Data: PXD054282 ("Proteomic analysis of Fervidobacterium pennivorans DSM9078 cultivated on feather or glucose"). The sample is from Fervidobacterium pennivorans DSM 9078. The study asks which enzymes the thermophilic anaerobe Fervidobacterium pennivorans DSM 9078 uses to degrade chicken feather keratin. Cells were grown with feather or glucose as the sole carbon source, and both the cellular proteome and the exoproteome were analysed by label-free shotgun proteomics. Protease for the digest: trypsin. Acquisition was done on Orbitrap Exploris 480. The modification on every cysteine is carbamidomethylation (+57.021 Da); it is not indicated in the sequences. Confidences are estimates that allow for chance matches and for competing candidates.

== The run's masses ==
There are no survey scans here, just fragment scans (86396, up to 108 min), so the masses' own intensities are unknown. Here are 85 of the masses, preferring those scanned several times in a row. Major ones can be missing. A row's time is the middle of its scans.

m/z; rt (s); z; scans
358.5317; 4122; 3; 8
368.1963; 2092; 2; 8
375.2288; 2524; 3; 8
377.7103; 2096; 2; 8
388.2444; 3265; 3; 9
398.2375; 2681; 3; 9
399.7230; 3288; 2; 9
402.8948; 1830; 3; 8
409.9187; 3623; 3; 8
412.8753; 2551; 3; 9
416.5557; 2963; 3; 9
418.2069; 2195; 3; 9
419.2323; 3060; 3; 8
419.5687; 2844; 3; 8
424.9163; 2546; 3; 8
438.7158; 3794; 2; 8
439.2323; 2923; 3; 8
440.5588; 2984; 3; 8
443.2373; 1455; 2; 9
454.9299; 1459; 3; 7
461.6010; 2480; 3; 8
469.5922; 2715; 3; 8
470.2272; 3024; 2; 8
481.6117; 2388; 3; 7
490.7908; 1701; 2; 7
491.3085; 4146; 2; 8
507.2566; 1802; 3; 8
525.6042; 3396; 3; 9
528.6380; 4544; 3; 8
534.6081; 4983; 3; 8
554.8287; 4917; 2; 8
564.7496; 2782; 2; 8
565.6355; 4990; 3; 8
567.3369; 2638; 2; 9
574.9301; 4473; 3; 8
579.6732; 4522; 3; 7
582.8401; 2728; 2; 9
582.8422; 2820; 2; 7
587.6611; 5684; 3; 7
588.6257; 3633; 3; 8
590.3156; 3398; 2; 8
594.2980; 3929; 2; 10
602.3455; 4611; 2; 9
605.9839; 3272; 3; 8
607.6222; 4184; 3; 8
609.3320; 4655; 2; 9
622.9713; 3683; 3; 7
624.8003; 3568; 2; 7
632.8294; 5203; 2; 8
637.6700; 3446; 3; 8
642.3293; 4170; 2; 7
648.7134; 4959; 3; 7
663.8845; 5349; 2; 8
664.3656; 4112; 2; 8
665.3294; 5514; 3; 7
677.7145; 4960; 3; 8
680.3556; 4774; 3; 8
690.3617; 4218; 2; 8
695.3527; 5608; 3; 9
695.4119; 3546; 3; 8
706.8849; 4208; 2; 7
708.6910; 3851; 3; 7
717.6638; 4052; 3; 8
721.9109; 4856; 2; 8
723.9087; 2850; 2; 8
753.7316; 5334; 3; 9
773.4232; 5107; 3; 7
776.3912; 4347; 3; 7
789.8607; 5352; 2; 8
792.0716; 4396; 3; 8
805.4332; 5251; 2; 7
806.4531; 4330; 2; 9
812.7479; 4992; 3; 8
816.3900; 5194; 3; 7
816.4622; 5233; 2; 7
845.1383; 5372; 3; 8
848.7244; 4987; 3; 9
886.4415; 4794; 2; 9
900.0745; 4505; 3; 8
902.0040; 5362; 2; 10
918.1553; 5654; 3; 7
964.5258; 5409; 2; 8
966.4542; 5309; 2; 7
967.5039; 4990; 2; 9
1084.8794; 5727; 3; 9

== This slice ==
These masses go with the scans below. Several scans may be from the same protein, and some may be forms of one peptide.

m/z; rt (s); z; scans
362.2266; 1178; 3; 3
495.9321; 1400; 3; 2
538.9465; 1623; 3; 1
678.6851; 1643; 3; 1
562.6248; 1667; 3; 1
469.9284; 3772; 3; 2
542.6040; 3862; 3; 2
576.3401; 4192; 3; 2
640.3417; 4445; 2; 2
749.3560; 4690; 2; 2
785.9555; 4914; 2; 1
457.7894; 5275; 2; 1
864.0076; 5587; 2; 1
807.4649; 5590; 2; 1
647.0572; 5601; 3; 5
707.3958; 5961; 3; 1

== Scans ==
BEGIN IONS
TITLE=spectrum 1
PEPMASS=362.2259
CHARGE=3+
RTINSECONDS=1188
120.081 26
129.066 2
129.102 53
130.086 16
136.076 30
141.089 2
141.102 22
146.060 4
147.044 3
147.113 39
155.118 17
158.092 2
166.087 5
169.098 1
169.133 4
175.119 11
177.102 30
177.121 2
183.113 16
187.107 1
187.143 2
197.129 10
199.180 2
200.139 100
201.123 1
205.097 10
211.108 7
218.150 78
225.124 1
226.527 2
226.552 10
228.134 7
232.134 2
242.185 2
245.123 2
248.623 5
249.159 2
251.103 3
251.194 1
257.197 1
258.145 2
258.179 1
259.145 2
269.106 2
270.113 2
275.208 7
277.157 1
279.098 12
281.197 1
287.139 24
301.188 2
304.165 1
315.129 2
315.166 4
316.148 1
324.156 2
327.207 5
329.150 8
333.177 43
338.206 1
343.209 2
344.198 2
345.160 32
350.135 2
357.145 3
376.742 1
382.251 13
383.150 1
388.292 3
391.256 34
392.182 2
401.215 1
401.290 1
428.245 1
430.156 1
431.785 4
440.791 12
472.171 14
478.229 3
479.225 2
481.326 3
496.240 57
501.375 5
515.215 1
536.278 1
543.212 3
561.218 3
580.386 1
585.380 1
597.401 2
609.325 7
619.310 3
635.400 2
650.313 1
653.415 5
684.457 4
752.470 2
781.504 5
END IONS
Top candidate: GFVPVRKPGK (confidence 0.99)
Peak annotations: y1 = 147.113, y3 = 301.188, y5 = 585.380, y6 = 684.457, y7 = 781.504, y7++ = 391.256, y8++ = 440.791, b2 = 205.097, b3 = 304.165, b4 = 401.215, y1-H2O = 129.102, y1-NH3 = 130.086, y2-NH3 = 187.107, a2 = 177.102, internal FVP = 344.198, internal PVRK = 481.326, internal PVRKPG = 635.400, immonium F = 120.081

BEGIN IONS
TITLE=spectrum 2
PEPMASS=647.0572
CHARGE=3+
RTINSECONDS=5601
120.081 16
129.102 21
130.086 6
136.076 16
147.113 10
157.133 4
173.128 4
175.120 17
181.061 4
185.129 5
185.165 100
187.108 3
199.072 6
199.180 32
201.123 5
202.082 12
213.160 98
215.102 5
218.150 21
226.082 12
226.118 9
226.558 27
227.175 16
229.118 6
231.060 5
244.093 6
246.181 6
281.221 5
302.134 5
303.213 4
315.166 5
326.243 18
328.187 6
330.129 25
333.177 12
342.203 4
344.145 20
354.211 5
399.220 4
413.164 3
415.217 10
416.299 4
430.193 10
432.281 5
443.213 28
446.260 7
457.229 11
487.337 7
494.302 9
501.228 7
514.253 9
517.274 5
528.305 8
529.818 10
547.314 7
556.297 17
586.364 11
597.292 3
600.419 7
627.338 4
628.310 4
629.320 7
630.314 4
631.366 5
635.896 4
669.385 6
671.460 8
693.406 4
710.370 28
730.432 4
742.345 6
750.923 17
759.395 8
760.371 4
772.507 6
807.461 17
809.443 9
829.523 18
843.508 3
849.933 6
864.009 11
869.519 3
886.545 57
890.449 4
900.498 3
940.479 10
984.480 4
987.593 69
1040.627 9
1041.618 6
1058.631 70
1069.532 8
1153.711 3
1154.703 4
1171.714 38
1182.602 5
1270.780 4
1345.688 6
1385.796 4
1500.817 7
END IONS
Top candidate: VLIIDDVLATGGTALALKR (confidence 0.99)
Peak annotations: y1 = 175.120, y2 = 303.213, y3 = 416.299, y4 = 487.337, y5 = 600.419, y6 = 671.460, y7 = 772.507, y8 = 829.523, y9 = 886.545, y10 = 987.593, y10++ = 494.302, y11 = 1058.631, y11++ = 529.818, y12 = 1171.714, y12++ = 586.364, y13 = 1270.780, y13++ = 635.896, y14 = 1385.796, y14++ = 693.406, y15 = 1500.817, y15++ = 750.923, y16++ = 807.461, y17++ = 864.009, b2 = 213.160, b3 = 326.243, b6 = 669.385, y9-NH3 = 869.519, y11-H2O = 1040.627, y11-NH3 = 1041.618, y12-H2O = 1153.711, y12-NH3 = 1154.703, a2 = 185.165, internal LA-CO = 157.133, internal LA = 185.129, internal DV-CO = 187.108, internal LI-CO = 199.180, internal ID-CO = 201.123, internal DV = 215.102, internal LI = 227.175, internal ID = 229.118, internal DD = 231.060, internal DVL = 328.187, internal DDV = 330.129, internal IID = 342.203, internal IDD = 344.145, internal DVLA = 399.220, internal IDDV = 443.213, internal IIDD = 457.229

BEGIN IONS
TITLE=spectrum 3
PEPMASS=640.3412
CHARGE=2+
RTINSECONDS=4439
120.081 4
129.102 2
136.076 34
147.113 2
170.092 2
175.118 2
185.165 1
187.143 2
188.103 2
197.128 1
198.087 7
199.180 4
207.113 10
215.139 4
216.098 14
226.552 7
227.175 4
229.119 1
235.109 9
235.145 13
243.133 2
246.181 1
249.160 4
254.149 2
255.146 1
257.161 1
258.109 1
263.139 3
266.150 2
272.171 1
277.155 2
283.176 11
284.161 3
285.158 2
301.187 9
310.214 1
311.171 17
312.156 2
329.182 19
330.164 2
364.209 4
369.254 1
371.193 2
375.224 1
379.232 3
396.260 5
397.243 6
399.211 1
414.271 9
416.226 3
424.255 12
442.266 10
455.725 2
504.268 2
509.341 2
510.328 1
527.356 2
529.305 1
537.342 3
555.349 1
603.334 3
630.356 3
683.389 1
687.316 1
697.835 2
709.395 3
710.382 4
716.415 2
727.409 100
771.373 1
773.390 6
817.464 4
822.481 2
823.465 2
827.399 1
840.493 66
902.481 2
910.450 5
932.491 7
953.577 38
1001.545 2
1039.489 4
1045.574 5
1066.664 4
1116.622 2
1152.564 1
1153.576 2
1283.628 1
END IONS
Top candidate: YAIDTIVEEVK (confidence 0.99)
Peak annotations: y1 = 147.113, y2 = 246.181, y3 = 375.224, y4 = 504.268, y5 = 603.334, y6 = 716.415, y7 = 817.464, y8 = 932.491, y9 = 1045.574, y10 = 1116.622, b2 = 235.109, y1-H2O = 129.102, a2 = 207.113, immonium Y = 136.076

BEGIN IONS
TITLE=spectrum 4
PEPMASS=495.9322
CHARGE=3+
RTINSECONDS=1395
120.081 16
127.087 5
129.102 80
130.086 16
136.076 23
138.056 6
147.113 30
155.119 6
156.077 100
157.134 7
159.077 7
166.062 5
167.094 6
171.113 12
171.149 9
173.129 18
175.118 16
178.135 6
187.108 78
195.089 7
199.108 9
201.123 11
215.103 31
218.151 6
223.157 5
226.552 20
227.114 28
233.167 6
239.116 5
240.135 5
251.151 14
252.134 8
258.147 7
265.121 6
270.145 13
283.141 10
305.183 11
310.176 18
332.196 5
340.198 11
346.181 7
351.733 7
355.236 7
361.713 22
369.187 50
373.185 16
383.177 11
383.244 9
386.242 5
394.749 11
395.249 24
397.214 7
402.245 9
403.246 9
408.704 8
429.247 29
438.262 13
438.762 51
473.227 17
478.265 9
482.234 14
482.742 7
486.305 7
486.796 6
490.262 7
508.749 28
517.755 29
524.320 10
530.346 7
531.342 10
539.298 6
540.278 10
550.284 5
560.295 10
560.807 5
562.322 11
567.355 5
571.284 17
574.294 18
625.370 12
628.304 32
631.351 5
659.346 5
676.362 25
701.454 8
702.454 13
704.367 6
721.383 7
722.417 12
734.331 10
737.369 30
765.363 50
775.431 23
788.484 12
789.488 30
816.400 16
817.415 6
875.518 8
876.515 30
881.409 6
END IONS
Top candidate: LHIHEDAIQPGQK (confidence 0.85)
Peak annotations: y1 = 147.113, y3 = 332.196, y4 = 429.247, b2 = 251.151, b6++ = 373.185, b7 = 816.400, b7++ = 408.704, y1-H2O = 129.102, y1-NH3 = 130.086, y2-NH3 = 258.147, y5-NH3 = 540.278, a2 = 223.157

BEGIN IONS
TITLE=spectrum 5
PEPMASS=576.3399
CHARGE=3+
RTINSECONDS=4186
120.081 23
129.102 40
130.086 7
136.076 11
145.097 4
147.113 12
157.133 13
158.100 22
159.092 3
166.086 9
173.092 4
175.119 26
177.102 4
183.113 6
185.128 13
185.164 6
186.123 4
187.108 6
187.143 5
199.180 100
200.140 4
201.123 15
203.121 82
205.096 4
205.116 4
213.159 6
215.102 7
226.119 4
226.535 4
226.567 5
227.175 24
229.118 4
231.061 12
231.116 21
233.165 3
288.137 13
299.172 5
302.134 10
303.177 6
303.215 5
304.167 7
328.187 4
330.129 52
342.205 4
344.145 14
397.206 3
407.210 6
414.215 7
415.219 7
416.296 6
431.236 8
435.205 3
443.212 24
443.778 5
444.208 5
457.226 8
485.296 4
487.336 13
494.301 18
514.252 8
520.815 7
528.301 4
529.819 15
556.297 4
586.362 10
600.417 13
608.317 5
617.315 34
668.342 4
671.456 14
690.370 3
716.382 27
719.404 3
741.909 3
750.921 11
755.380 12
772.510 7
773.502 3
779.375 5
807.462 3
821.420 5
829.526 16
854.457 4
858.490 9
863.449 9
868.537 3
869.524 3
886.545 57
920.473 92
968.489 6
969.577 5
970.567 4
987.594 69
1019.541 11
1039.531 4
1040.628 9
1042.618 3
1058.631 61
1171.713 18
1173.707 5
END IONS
Against scan 2, this peptide measures about 212.15 Da lighter. The peaks in common include scan 2's y10, y10++, y11, y11++, y12, y12++, y15++ and y16++. Shifted by that mass: that scan's b6 to 457.226 (b4 here).
Top candidate: IIDDVLATGGTALALKR (confidence 0.99)
Peak annotations: y1 = 175.119, y2 = 303.215, y3 = 416.296, y4 = 487.336, y5 = 600.417, y6 = 671.456, y7 = 772.510, y8 = 829.526, y9 = 886.545, y9++ = 443.778, y10 = 987.594, y10++ = 494.301, y11 = 1058.631, y11++ = 529.819, y12 = 1171.713, y12++ = 586.362, y15++ = 750.921, y16++ = 807.462, b2 = 227.175, b3 = 342.205, b4 = 457.226, b5 = 556.297, y3-NH3++ = 200.140, y9-H2O = 868.537, y9-NH3 = 869.524, y10-H2O = 969.577, y10-NH3 = 970.567, y10-H2O++ = 485.296, y11-H2O = 1040.628, y11-H2O++ = 520.815, y15-H2O++ = 741.909, a2 = 199.180, a5 = 528.301, internal AT-CO = 145.097, internal LA-CO = 157.133, internal AT = 173.092, internal LA = 185.128, internal VL-CO = 185.164, internal DV-CO = 187.108, internal ID-CO = 201.123, internal VL = 213.159, internal DV = 215.102, internal ID = 229.118, internal DD = 231.061, internal DVL = 328.187, internal DDV = 330.129, internal IDD = 344.145, internal IDDV = 443.212

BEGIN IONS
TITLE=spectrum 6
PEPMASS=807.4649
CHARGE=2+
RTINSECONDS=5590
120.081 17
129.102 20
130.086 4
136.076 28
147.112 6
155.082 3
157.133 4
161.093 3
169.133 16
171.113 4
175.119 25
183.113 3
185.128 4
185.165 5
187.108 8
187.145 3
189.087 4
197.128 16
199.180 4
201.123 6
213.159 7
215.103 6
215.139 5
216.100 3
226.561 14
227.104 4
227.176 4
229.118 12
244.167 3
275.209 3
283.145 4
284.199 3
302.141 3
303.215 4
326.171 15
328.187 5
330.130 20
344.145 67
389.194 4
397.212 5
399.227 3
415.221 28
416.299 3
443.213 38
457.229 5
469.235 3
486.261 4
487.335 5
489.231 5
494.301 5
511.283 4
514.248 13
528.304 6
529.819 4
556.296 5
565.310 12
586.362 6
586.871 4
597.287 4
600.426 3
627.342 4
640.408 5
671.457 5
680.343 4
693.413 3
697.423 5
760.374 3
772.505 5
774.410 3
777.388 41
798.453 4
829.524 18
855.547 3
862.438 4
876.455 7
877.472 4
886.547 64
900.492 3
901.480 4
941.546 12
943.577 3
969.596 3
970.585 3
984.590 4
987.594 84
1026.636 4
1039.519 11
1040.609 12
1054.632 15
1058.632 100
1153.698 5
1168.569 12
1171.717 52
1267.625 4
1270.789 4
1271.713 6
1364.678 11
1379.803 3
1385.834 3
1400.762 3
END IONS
Compared with scan 5, this peptide measures about 113.08 Da lighter. The peaks in common include that scan's y8, y9, y10, y10++, y11, y11++, y12 and y12++. Shifted by that mass: that scan's b3 to 229.118 (b2 here), b4 to 344.145 (b3 here), b5 to 443.213 (b4 here).
Top candidate: IDDVLATGGTALALKR (confidence 0.99)
Peak annotations: y1 = 175.119, y2 = 303.215, y3 = 416.299, y4 = 487.335, y6 = 671.457, y7 = 772.505, y8 = 829.524, y9 = 886.547, y10 = 987.594, y10++ = 494.301, y11 = 1058.632, y11++ = 529.819, y12 = 1171.717, y12++ = 586.362, y13 = 1270.789, y14++ = 693.413, b2 = 229.118, b3 = 344.145, b4 = 443.213, b5 = 556.296, y12-H2O = 1153.698, a2 = 201.123, a4 = 415.221, a5 = 528.304, prec-H2O++ = 798.453, internal LA-CO = 157.133, internal LA = 185.128, internal VL-CO = 185.165, internal DV-CO = 187.108, internal VL = 213.159, internal DV = 215.103, internal TGG = 216.100, internal VLA = 284.199, internal DVL = 328.187, internal DDV = 330.130

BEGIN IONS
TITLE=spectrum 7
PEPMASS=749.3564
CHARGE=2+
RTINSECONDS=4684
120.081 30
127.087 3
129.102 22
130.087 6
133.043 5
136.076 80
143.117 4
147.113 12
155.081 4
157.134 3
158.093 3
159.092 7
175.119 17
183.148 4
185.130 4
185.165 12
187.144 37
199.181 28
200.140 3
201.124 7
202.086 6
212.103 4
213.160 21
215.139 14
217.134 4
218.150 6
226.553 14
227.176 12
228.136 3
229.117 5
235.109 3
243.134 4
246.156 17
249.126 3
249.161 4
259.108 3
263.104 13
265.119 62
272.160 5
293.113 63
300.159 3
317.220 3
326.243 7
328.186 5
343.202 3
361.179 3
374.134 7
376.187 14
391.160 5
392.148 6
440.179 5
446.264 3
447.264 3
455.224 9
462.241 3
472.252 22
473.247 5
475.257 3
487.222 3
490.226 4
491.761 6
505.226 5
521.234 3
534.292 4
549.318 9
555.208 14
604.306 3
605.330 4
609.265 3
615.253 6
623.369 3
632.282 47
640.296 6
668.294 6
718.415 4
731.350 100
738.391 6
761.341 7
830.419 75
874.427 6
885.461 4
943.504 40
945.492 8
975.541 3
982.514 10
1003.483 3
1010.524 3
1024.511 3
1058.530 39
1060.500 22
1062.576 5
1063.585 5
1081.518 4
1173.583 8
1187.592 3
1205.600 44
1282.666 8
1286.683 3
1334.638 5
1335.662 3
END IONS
Top candidate: YEFDLVVCPEAR (confidence 0.99)
Peak annotations: y1 = 175.119, y2 = 246.156, y4 = 472.252, y5 = 632.282, y6 = 731.350, y7 = 830.419, y8 = 943.504, y9 = 1058.530, y10 = 1205.600, y11 = 1334.638, b2 = 293.113, b3 = 440.179, b4 = 555.208, b5 = 668.294, y1-NH3 = 158.093, y4-NH3 = 455.224, y5-NH3 = 615.253, y10-H2O = 1187.592, a2 = 265.119, a5 = 640.296, internal LV-CO = 185.165, internal DL-CO = 201.124, internal LV = 213.160, internal DL = 229.117, internal FD-CO = 235.109, internal FD = 263.104, internal DLV = 328.186, internal EFD-H2O = 374.134, internal FDL = 376.187, internal EFD = 392.148, internal FDLV = 475.257, internal EFDL = 505.226, immonium F = 120.081, immonium C(cam) = 133.043, immonium Y = 136.076

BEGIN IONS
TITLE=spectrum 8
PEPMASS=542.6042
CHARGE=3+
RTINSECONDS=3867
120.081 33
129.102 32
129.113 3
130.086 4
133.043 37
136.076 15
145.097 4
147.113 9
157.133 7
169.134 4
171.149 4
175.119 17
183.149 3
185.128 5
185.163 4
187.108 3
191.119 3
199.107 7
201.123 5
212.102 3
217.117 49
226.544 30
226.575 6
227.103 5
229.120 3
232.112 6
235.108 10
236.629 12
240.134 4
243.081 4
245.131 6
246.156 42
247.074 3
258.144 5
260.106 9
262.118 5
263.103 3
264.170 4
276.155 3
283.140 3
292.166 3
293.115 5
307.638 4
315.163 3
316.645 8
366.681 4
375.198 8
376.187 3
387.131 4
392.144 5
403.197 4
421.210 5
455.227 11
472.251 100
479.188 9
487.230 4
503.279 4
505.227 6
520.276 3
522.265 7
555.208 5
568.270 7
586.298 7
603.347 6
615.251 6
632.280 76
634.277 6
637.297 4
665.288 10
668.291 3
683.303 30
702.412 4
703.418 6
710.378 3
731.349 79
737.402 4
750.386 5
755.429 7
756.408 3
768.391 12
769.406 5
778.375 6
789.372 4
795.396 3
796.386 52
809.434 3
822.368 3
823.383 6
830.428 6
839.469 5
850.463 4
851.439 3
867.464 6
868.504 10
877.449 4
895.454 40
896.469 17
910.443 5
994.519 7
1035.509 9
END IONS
Relative to scan 7, the neutral mass is about 128.09 Da heavier. Recurring here: that scan's y1, y2, y4, y5 and y6. Moved by the same mass: that scan's b2 to 421.210 (b3 here), b3 to 568.270 (b4 here), b4 to 683.303 (b5 here), b5 to 796.386 (b6 here).
Top candidate: KYEFDLVVCPEAR (confidence 0.99)
Peak annotations: y1 = 175.119, y2 = 246.156, y3 = 375.198, y4 = 472.251, y4++ = 236.629, y5 = 632.280, y5++ = 316.645, y6 = 731.349, b2 = 292.166, b3 = 421.210, b4 = 568.270, b5 = 683.303, b6 = 796.386, b7 = 895.454, b8 = 994.519, y4-NH3 = 455.227, y5-NH3 = 615.251, y5-H2O++ = 307.638, b3-H2O = 403.197, b5-H2O = 665.288, b6-H2O = 778.375, b7-H2O = 877.449, a2 = 264.170, a6 = 768.391, a7 = 867.464, internal PE-CO = 199.107, internal DL-CO = 201.123, internal PE = 227.103, internal DL = 229.120, internal VC-CO = 232.112, internal FD-CO = 235.108, internal VC = 260.106, internal FD = 263.103, internal YE = 293.115, internal FDL = 376.187, internal CPE = 387.131, internal EFD = 392.144, internal EFDL = 505.227, internal YEFD = 555.208, immonium F = 120.081, immonium R = 129.113, immonium C(cam) = 133.043, immonium Y = 136.076

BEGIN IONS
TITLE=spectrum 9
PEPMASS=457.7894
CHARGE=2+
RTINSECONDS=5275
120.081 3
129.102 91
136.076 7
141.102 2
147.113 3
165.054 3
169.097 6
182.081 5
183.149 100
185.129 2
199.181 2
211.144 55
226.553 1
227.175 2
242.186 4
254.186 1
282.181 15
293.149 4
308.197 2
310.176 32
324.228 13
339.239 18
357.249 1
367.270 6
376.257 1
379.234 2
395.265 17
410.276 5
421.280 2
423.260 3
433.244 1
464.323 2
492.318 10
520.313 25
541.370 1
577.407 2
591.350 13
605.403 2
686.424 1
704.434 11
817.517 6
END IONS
Top candidate: PIIAPIKY (confidence 0.99)
Peak annotations: y1 = 182.081, y2 = 310.176, y3 = 423.260, y4 = 520.313, y5 = 591.350, y6 = 704.434, y7 = 817.517, b2 = 211.144, b3 = 324.228, b4 = 395.265, b5 = 492.318, b6 = 605.403, y2-NH3 = 293.149, a2 = 183.149, a4 = 367.270, a5 = 464.323, a6 = 577.407, internal AP-CO = 141.102, internal AP = 169.097, internal IA = 185.129, internal II-CO = 199.181, internal II = 227.175, internal IK = 242.186, internal IAP = 282.181, internal PIK = 339.239, internal APIK = 410.276, immonium Y = 136.076

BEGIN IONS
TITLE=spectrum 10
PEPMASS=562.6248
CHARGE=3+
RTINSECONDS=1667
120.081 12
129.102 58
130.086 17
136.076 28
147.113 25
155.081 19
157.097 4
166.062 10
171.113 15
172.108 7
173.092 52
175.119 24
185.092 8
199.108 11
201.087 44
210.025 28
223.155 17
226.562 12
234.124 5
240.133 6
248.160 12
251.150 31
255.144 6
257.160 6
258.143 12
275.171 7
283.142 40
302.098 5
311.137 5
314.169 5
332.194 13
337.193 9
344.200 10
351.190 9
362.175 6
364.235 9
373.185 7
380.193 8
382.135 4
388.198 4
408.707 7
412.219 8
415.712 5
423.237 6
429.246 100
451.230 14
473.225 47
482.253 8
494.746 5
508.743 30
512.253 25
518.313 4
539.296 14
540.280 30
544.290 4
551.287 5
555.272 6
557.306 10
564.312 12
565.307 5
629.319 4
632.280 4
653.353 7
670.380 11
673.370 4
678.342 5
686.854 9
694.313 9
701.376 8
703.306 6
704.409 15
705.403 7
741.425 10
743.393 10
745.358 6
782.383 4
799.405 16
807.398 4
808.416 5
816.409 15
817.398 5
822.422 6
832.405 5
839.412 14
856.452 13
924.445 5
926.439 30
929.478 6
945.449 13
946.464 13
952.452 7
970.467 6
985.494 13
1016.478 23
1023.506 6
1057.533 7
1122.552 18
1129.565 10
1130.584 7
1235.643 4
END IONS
Compared with scan 4, this peptide measures about 200.08 Da heavier. Shared peaks include that scan's y1, y3 and y4. Shifted by that mass, divided by the ion's charge: scan 4's b2 to 451.230 (b4 here), b6++ to 473.225 (b8++ here), b7 to 1016.478 (b9 here), b7++ to 508.743 (b9++ here).
Top candidate: AELHIHEDAIQPGQK (confidence 0.99)
Peak annotations: y1 = 147.113, y2 = 275.171, y3 = 332.194, y4 = 429.246, y5 = 557.306, y7 = 741.425, y8 = 856.452, y9 = 985.494, y10 = 1122.552, y11 = 1235.643, y12++ = 686.854, y13++ = 743.393, b2 = 201.087, b3 = 314.169, b4 = 451.230, b5 = 564.312, b6 = 701.376, b6++ = 351.190, b7++ = 415.712, b8 = 945.449, b8++ = 473.225, b9 = 1016.478, b9++ = 508.743, b10 = 1129.565, b11++ = 629.319, y1-H2O = 129.102, y1-NH3 = 130.086, y2-H2O = 257.160, y2-NH3 = 258.143, y4-NH3 = 412.219, y5-NH3 = 540.280, y12-NH3++ = 678.342, y14-NH3++ = 799.405, a2 = 173.092, a4 = 423.237, internal PG = 155.081, internal LH-CO = 223.155, internal LH = 251.150, internal QPG = 283.142, internal LHI = 364.235, internal ELH = 380.193, internal HED = 382.135

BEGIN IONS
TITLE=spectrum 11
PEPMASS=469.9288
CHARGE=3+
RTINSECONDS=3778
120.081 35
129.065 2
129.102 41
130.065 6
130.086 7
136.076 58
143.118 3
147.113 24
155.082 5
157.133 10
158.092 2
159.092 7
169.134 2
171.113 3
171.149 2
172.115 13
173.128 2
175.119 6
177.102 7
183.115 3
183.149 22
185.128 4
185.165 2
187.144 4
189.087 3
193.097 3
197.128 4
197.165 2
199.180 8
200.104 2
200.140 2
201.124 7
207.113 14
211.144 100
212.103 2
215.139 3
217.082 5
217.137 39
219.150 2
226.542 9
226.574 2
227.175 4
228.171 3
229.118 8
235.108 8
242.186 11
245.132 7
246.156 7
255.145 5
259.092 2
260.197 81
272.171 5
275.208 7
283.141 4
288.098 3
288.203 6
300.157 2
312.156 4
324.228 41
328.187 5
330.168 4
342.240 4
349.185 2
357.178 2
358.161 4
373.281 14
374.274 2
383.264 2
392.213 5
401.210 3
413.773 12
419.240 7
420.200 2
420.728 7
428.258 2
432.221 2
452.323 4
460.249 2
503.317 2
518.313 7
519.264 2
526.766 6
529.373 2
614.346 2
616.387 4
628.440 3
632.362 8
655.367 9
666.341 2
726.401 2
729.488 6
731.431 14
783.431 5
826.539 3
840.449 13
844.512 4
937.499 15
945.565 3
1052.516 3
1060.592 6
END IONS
Relative to scan 3, the neutral mass is about 128.10 Da heavier. The peaks in common include that scan's b2 and y1. Shifted by that mass: that scan's y2 to 374.274 (y3 here), y3 to 503.317 (y4 here), y4 to 632.362 (y5 here), y5 to 731.431 (y6 here), y6 to 844.512 (y7 here).
Top candidate: YAIDTIVEEVKK (confidence 0.99)
Peak annotations: y1 = 147.113, y2 = 275.208, y3 = 374.274, y4 = 503.317, y5 = 632.362, y6 = 731.431, y7 = 844.512, y8 = 945.565, y9 = 1060.592, b2 = 235.108, y1-H2O = 129.102, y1-NH3 = 130.086, y5-H2O = 614.346, a2 = 207.113, immonium Y = 136.076
Probably mixed in: IPTVLIVGK, 2+, precursor 470.31. Ions: b2 = 211.144, y5 = 529.373, y6 = 628.440, y7 = 729.488, y8 = 826.539

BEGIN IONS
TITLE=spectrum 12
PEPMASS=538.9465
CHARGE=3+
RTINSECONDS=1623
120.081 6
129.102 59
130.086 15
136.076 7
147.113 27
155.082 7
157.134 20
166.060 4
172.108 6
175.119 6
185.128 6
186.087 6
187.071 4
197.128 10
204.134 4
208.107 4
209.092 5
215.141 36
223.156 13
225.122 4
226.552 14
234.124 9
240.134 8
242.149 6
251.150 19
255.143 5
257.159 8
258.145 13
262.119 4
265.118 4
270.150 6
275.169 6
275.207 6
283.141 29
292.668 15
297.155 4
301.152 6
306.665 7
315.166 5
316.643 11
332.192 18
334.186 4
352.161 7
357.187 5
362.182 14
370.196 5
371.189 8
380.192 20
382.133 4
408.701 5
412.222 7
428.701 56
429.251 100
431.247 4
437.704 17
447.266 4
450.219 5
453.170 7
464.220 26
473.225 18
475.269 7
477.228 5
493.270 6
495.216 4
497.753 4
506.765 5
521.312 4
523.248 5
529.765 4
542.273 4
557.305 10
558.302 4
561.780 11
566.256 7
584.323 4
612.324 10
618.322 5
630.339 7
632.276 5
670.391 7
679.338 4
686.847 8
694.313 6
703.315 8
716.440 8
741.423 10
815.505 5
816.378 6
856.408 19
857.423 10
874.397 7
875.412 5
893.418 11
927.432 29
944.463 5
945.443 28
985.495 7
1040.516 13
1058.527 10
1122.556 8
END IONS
Against scan 10, this peptide measures about 71.03 Da lighter. Recurring here: scan 10's y2, y3, y4, y5, y7, y9, y10 and y12++. Shifted by that mass, divided by the ion's charge: that scan's b4 to 380.192 (b3 here), b5 to 493.270 (b4 here), b6 to 630.339 (b5 here), b8 to 874.397 (b7 here), b8++ to 437.704 (b7++ here).
Top candidate: ELHIHEDAIQPGQK (confidence 0.99)
Peak annotations: y1 = 147.113, y2 = 275.169, y3 = 332.192, y4 = 429.251, y5 = 557.305, y6 = 670.391, y7 = 741.423, y9 = 985.495, y10 = 1122.556, y10++ = 561.780, y11++ = 618.322, y12++ = 686.847, b3 = 380.192, b4 = 493.270, b5 = 630.339, b7 = 874.397, b7++ = 437.704, b8 = 945.443, b8++ = 473.225, b9 = 1058.527, b9++ = 529.765, y1-H2O = 129.102, y1-NH3 = 130.086, y2-H2O = 257.159, y2-NH3 = 258.145, y3-NH3 = 315.166, y4-NH3 = 412.222, b2-H2O = 225.122, b3-H2O = 362.182, b4-H2O = 475.269, b5-H2O = 612.324, b5-H2O++ = 306.665, b6-H2O++ = 371.189, b7-H2O++ = 428.701, b8-H2O = 927.432, b8-H2O++ = 464.220, b9-H2O = 1040.516, a2 = 215.141, internal PG = 155.082, internal AI-CO = 157.134, internal AI = 185.128, internal GQ = 186.087, internal DA = 187.071, internal LH-CO = 223.156, internal IQ = 242.149, internal LH = 251.150, internal QPG = 283.141, internal HED = 382.133, internal HEDA = 453.170, internal IHED = 495.216

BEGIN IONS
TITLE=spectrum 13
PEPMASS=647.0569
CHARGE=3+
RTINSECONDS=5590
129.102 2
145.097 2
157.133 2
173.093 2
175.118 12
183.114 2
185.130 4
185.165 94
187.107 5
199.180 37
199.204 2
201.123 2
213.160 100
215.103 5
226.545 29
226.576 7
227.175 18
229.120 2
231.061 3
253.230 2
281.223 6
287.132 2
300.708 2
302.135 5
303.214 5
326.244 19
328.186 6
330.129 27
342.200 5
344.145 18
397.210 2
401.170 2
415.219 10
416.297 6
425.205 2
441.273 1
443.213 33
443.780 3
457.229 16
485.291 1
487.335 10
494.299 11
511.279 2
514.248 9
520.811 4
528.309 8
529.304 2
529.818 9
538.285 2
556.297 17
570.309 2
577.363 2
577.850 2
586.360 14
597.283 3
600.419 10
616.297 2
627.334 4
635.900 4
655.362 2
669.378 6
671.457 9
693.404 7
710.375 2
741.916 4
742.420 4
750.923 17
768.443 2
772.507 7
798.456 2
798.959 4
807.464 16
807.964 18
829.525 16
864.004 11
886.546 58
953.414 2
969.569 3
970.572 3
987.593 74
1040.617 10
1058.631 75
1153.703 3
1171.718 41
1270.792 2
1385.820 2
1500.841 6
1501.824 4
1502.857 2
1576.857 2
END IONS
Same precursor as scan 2 and at about the same time. Recurring here: that scan's y13, y13++, y14, y14++, y15, y15++, y16++ and y17++.
Top candidate: VLIIDDVLATGGTALALKR (confidence 0.99)
Peak annotations: y1 = 175.118, y2 = 303.214, y3 = 416.297, y4 = 487.335, y5 = 600.419, y5++ = 300.708, y6 = 671.457, y7 = 772.507, y8 = 829.525, y9 = 886.546, y9++ = 443.780, y10 = 987.593, y10++ = 494.299, y11 = 1058.631, y11++ = 529.818, y12 = 1171.718, y12++ = 586.360, y13 = 1270.792, y13++ = 635.900, y14 = 1385.820, y14++ = 693.404, y15 = 1500.841, y15++ = 750.923, y16++ = 807.464, y17++ = 864.004, b2 = 213.160, b3 = 326.244, b6 = 669.378, b7 = 768.443, y10-H2O = 969.569, y10-NH3 = 970.572, y10-H2O++ = 485.291, y11-H2O = 1040.617, y11-H2O++ = 520.811, y12-H2O = 1153.703, y12-H2O++ = 577.363, y12-NH3++ = 577.850, y15-H2O++ = 741.916, y15-NH3++ = 742.420, y16-H2O++ = 798.456, y16-NH3++ = 798.959, a2 = 185.165, internal AT-CO = 145.097, internal LA-CO = 157.133, internal AT = 173.093, internal LA = 185.130, internal DV-CO = 187.107, internal LI-CO = 199.180, internal ID-CO = 201.123, internal DV = 215.103, internal LI = 227.175, internal ID = 229.120, internal DD = 231.061, internal ATGG = 287.132, internal DVL = 328.186, internal DDV = 330.129, internal IID = 342.200, internal IDD = 344.145, internal IDDV = 443.213, internal IIDD = 457.229, y16++ isotope = 807.964

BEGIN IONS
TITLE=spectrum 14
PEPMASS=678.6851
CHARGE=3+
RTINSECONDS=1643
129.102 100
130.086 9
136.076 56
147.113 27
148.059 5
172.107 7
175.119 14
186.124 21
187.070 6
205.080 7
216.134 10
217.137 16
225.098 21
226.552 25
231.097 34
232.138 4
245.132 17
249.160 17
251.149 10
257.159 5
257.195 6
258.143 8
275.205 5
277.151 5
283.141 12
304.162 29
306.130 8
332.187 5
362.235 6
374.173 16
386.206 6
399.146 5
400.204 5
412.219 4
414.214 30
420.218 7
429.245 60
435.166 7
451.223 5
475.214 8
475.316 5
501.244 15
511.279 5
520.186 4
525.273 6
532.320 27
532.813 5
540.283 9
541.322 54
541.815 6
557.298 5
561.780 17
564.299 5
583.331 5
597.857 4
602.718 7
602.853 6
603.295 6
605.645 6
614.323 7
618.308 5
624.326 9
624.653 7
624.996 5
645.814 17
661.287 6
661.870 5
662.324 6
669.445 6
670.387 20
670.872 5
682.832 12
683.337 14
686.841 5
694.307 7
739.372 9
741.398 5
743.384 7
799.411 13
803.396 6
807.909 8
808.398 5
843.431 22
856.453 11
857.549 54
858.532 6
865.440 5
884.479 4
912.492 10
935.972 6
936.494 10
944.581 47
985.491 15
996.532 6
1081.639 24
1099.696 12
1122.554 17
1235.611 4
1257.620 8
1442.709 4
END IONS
Against scan 10, this peptide measures about 348.18 Da heavier. The peaks in common include scan 10's y3, y4, y5, y8, y9, y10, y12++ and y13++. Shifted by that mass, divided by the ion's charge: scan 10's b4 to 799.411 (b7 here), b5 to 912.492 (b8 here), b6++ to 525.273 (b9++ here), b9++ to 682.832 (b12++ here), b11++ to 803.396 (b14++ here).
Top candidate: YGKAELHIHEDAIQPGQK (confidence 0.99)
Peak annotations: y1 = 147.113, y3 = 332.187, y4 = 429.245, y5 = 557.298, y6 = 670.387, y8 = 856.453, y9 = 985.491, y10 = 1122.554, y10++ = 561.780, y12++ = 686.841, y13++ = 743.384, y14++ = 807.909, y15++ = 843.431, y17+++ = 624.326, b4 = 420.218, b7 = 799.411, b7++ = 400.204, b8 = 912.492, b9++ = 525.273, b12++ = 682.832, b13++ = 739.372, b14++ = 803.396, y1-H2O = 129.102, y1-NH3 = 130.086, y2-H2O = 257.159, y2-NH3 = 258.143, y4-NH3 = 412.219, y5-NH3 = 540.283, b17-NH3++ = 935.972, internal QPG = 283.141, immonium Y = 136.076, b12++ isotope = 683.337

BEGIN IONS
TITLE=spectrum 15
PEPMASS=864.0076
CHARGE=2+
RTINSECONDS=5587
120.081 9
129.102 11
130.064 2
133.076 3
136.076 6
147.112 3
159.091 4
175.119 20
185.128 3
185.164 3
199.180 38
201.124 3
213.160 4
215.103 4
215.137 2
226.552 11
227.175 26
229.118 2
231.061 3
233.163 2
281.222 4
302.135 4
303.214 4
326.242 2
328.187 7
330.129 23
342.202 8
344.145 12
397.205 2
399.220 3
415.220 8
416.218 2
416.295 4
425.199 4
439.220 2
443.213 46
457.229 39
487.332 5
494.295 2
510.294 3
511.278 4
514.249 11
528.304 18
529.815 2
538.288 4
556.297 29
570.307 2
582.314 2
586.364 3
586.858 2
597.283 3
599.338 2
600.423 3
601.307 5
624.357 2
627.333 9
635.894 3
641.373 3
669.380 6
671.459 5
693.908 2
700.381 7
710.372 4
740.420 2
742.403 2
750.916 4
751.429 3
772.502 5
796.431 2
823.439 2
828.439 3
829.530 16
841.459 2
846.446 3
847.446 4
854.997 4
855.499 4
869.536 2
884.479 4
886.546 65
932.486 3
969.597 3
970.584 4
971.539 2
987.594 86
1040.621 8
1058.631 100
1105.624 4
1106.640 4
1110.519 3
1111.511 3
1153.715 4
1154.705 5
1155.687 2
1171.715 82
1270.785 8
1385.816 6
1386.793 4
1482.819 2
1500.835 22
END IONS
The same neutral mass as scan 5, at another charge, but 23 min later. Recurring here: that scan's y9, y10, y10++, y11, y11++, y12, y12++ and y15++.
Top candidate: IIDDVLATGGTALALKR (confidence 0.99)
Peak annotations: y1 = 175.119, y2 = 303.214, y3 = 416.295, y4 = 487.332, y5 = 600.423, y6 = 671.459, y7 = 772.502, y8 = 829.530, y9 = 886.546, y10 = 987.594, y10++ = 494.295, y11 = 1058.631, y11++ = 529.815, y12 = 1171.715, y12++ = 586.364, y13 = 1270.785, y13++ = 635.894, y14 = 1385.816, y15 = 1500.835, y15++ = 750.916, b2 = 227.175, b3 = 342.202, b4 = 457.229, b5 = 556.297, b6 = 669.380, b7 = 740.420, b8 = 841.459, y11-H2O = 1040.621, y12-H2O = 1153.715, y15-H2O = 1482.819, y15-NH3++ = 742.403, b4-H2O = 439.220, b5-H2O = 538.288, a2 = 199.180, a5 = 528.304, prec-H2O++ = 854.997, prec-NH3++ = 855.499, internal LA = 185.128, internal VL-CO = 185.164, internal ID-CO = 201.124, internal VL = 213.160, internal DV = 215.103, internal ID = 229.118, internal DD = 231.061, internal DVL = 328.187, internal DDV = 330.129, internal IDD = 344.145, internal IDDV = 443.213

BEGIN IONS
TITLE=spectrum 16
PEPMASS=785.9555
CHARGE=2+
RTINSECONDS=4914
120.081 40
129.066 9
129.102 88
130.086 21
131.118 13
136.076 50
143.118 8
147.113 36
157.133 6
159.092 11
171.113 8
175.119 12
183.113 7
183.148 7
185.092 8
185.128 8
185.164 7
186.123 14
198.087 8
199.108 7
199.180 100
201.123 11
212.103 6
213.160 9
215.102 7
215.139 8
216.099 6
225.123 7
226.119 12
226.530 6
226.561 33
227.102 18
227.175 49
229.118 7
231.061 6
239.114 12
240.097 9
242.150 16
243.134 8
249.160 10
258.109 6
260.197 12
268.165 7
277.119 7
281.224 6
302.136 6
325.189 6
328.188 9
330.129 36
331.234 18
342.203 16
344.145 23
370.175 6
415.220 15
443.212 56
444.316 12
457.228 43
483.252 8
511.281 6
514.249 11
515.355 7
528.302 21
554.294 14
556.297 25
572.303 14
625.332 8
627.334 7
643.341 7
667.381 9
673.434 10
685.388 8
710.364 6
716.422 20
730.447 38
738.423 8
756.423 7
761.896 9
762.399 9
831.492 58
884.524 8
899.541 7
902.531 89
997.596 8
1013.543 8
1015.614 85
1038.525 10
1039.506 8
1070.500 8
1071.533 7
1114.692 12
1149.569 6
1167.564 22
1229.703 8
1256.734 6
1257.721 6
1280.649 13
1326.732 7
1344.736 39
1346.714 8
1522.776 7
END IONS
Against scan 5, the neutral mass is about 156.10 Da lighter. Shared peaks include that scan's b2, b3, b4 and b5. Shifted by that mass: that scan's y2 to 147.113 (y1 here), y3 to 260.197 (y2 here), y4 to 331.234 (y3 here), y5 to 444.316 (y4 here), y6 to 515.355 (y5 here).
Top candidate: IIDDVLATGGTALALK (confidence 0.99)
Peak annotations: y1 = 147.113, y2 = 260.197, y3 = 331.234, y4 = 444.316, y5 = 515.355, y8 = 730.447, y9 = 831.492, y10 = 902.531, y11 = 1015.614, y12 = 1114.692, y13 = 1229.703, y14 = 1344.736, b2 = 227.175, b3 = 342.203, b4 = 457.228, b5 = 556.297, y1-H2O = 129.102, y1-NH3 = 130.086, y10-H2O = 884.524, y11-H2O = 997.596, y14-H2O = 1326.732, a2 = 199.180, a5 = 528.302, internal LA-CO = 157.133, internal LA = 185.128, internal VL-CO = 185.164, internal TGG-H2O = 198.087, internal ID-CO = 201.123, internal VL = 213.160, internal DV = 215.102, internal TGG = 216.099, internal ID = 229.118, internal DD = 231.061, internal DVL = 328.188, internal DDV = 330.129, internal IDD = 344.145, internal IDDV = 443.212

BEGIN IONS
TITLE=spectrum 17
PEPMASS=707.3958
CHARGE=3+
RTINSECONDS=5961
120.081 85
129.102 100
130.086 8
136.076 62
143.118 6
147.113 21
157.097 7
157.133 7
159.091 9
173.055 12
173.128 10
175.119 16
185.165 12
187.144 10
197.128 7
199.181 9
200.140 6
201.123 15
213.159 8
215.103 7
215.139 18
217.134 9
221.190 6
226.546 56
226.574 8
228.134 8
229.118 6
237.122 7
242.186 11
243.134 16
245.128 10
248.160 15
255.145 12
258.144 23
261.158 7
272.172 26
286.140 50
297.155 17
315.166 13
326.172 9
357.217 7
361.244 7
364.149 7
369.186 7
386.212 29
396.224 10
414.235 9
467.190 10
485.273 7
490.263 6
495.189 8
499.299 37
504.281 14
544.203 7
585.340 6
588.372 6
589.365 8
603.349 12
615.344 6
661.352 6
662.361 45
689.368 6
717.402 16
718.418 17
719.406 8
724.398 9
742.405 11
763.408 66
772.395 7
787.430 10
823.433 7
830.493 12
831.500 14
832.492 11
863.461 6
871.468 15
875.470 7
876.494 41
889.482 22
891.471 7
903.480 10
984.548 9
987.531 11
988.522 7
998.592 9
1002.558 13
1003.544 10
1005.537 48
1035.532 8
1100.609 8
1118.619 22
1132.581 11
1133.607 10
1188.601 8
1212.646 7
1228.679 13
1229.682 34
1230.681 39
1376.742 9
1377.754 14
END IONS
Top candidate: VGGTVVASAFLIELTYLNPR (confidence 0.99)
Peak annotations: y1 = 175.119, y2 = 272.172, y3 = 386.212, y4 = 499.299, y5 = 662.361, y6 = 763.408, y7 = 876.494, y8 = 1005.537, y9 = 1118.619, b2 = 157.097, b4 = 315.166, b5 = 414.235, b9 = 742.405, b10 = 889.482, b11 = 1002.558, y2-NH3 = 255.145, y3-NH3 = 369.186, y8-H2O = 987.531, y9-H2O = 1100.609, b4-H2O = 297.155, b5-H2O = 396.224, b9-H2O = 724.398, b10-H2O = 871.468, b11-H2O = 984.548, a2 = 129.102, internal TV-CO = 173.128, internal LT-CO = 187.144, internal LT-H2O = 197.128, internal LN-CO = 200.140, internal TV = 201.123, internal LT = 215.139, internal LN = 228.134, internal IE = 243.134, internal GTV = 258.144, internal FL = 261.158, immonium F = 120.081, immonium Y = 136.076
Probably mixed in: DGLVDIKFPSDVIENILTK, 3+, precursor 706.06. Ions: y1 = 147.113, b2 = 173.055, y2 = 248.160, b3 = 286.140, y3 = 361.244, y5 = 588.372, y7 = 830.493, y11 = 1228.679

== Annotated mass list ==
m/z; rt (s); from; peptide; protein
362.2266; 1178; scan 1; GFVPVRKPGK; apt
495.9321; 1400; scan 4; LHIHEDAIQPGQK; apt
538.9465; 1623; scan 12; ELHIHEDAIQPGQK; apt
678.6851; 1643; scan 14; YGKAELHIHEDAIQPGQK; apt
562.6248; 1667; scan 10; AELHIHEDAIQPGQK; apt
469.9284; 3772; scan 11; YAIDTIVEEVKK; apt
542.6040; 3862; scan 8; KYEFDLVVCPEAR; apt
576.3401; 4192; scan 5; IIDDVLATGGTALALKR; apt
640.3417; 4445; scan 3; YAIDTIVEEVK; apt
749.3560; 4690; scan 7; YEFDLVVCPEAR; apt
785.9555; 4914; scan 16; IIDDVLATGGTALALK; apt
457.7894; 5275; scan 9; PIIAPIKY; apt
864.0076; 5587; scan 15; IIDDVLATGGTALALKR; apt
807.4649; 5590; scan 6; IDDVLATGGTALALKR; apt
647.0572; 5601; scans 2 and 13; VLIIDDVLATGGTALALKR; apt
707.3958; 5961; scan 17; VGGTVVASAFLIELTYLNPR; apt

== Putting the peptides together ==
- Scans 1, 2, 3, 4, 5, 6, 7, 8, 9, 10, 11, 12, 13, 14, 15, 16 and 17: 15 peptides of Adenine phosphoribosyltransferase (apt, H9UDI3). These scans cover residues 35-58, 73-82, 96-132, 137-156 and 163-170 of its 170 residues.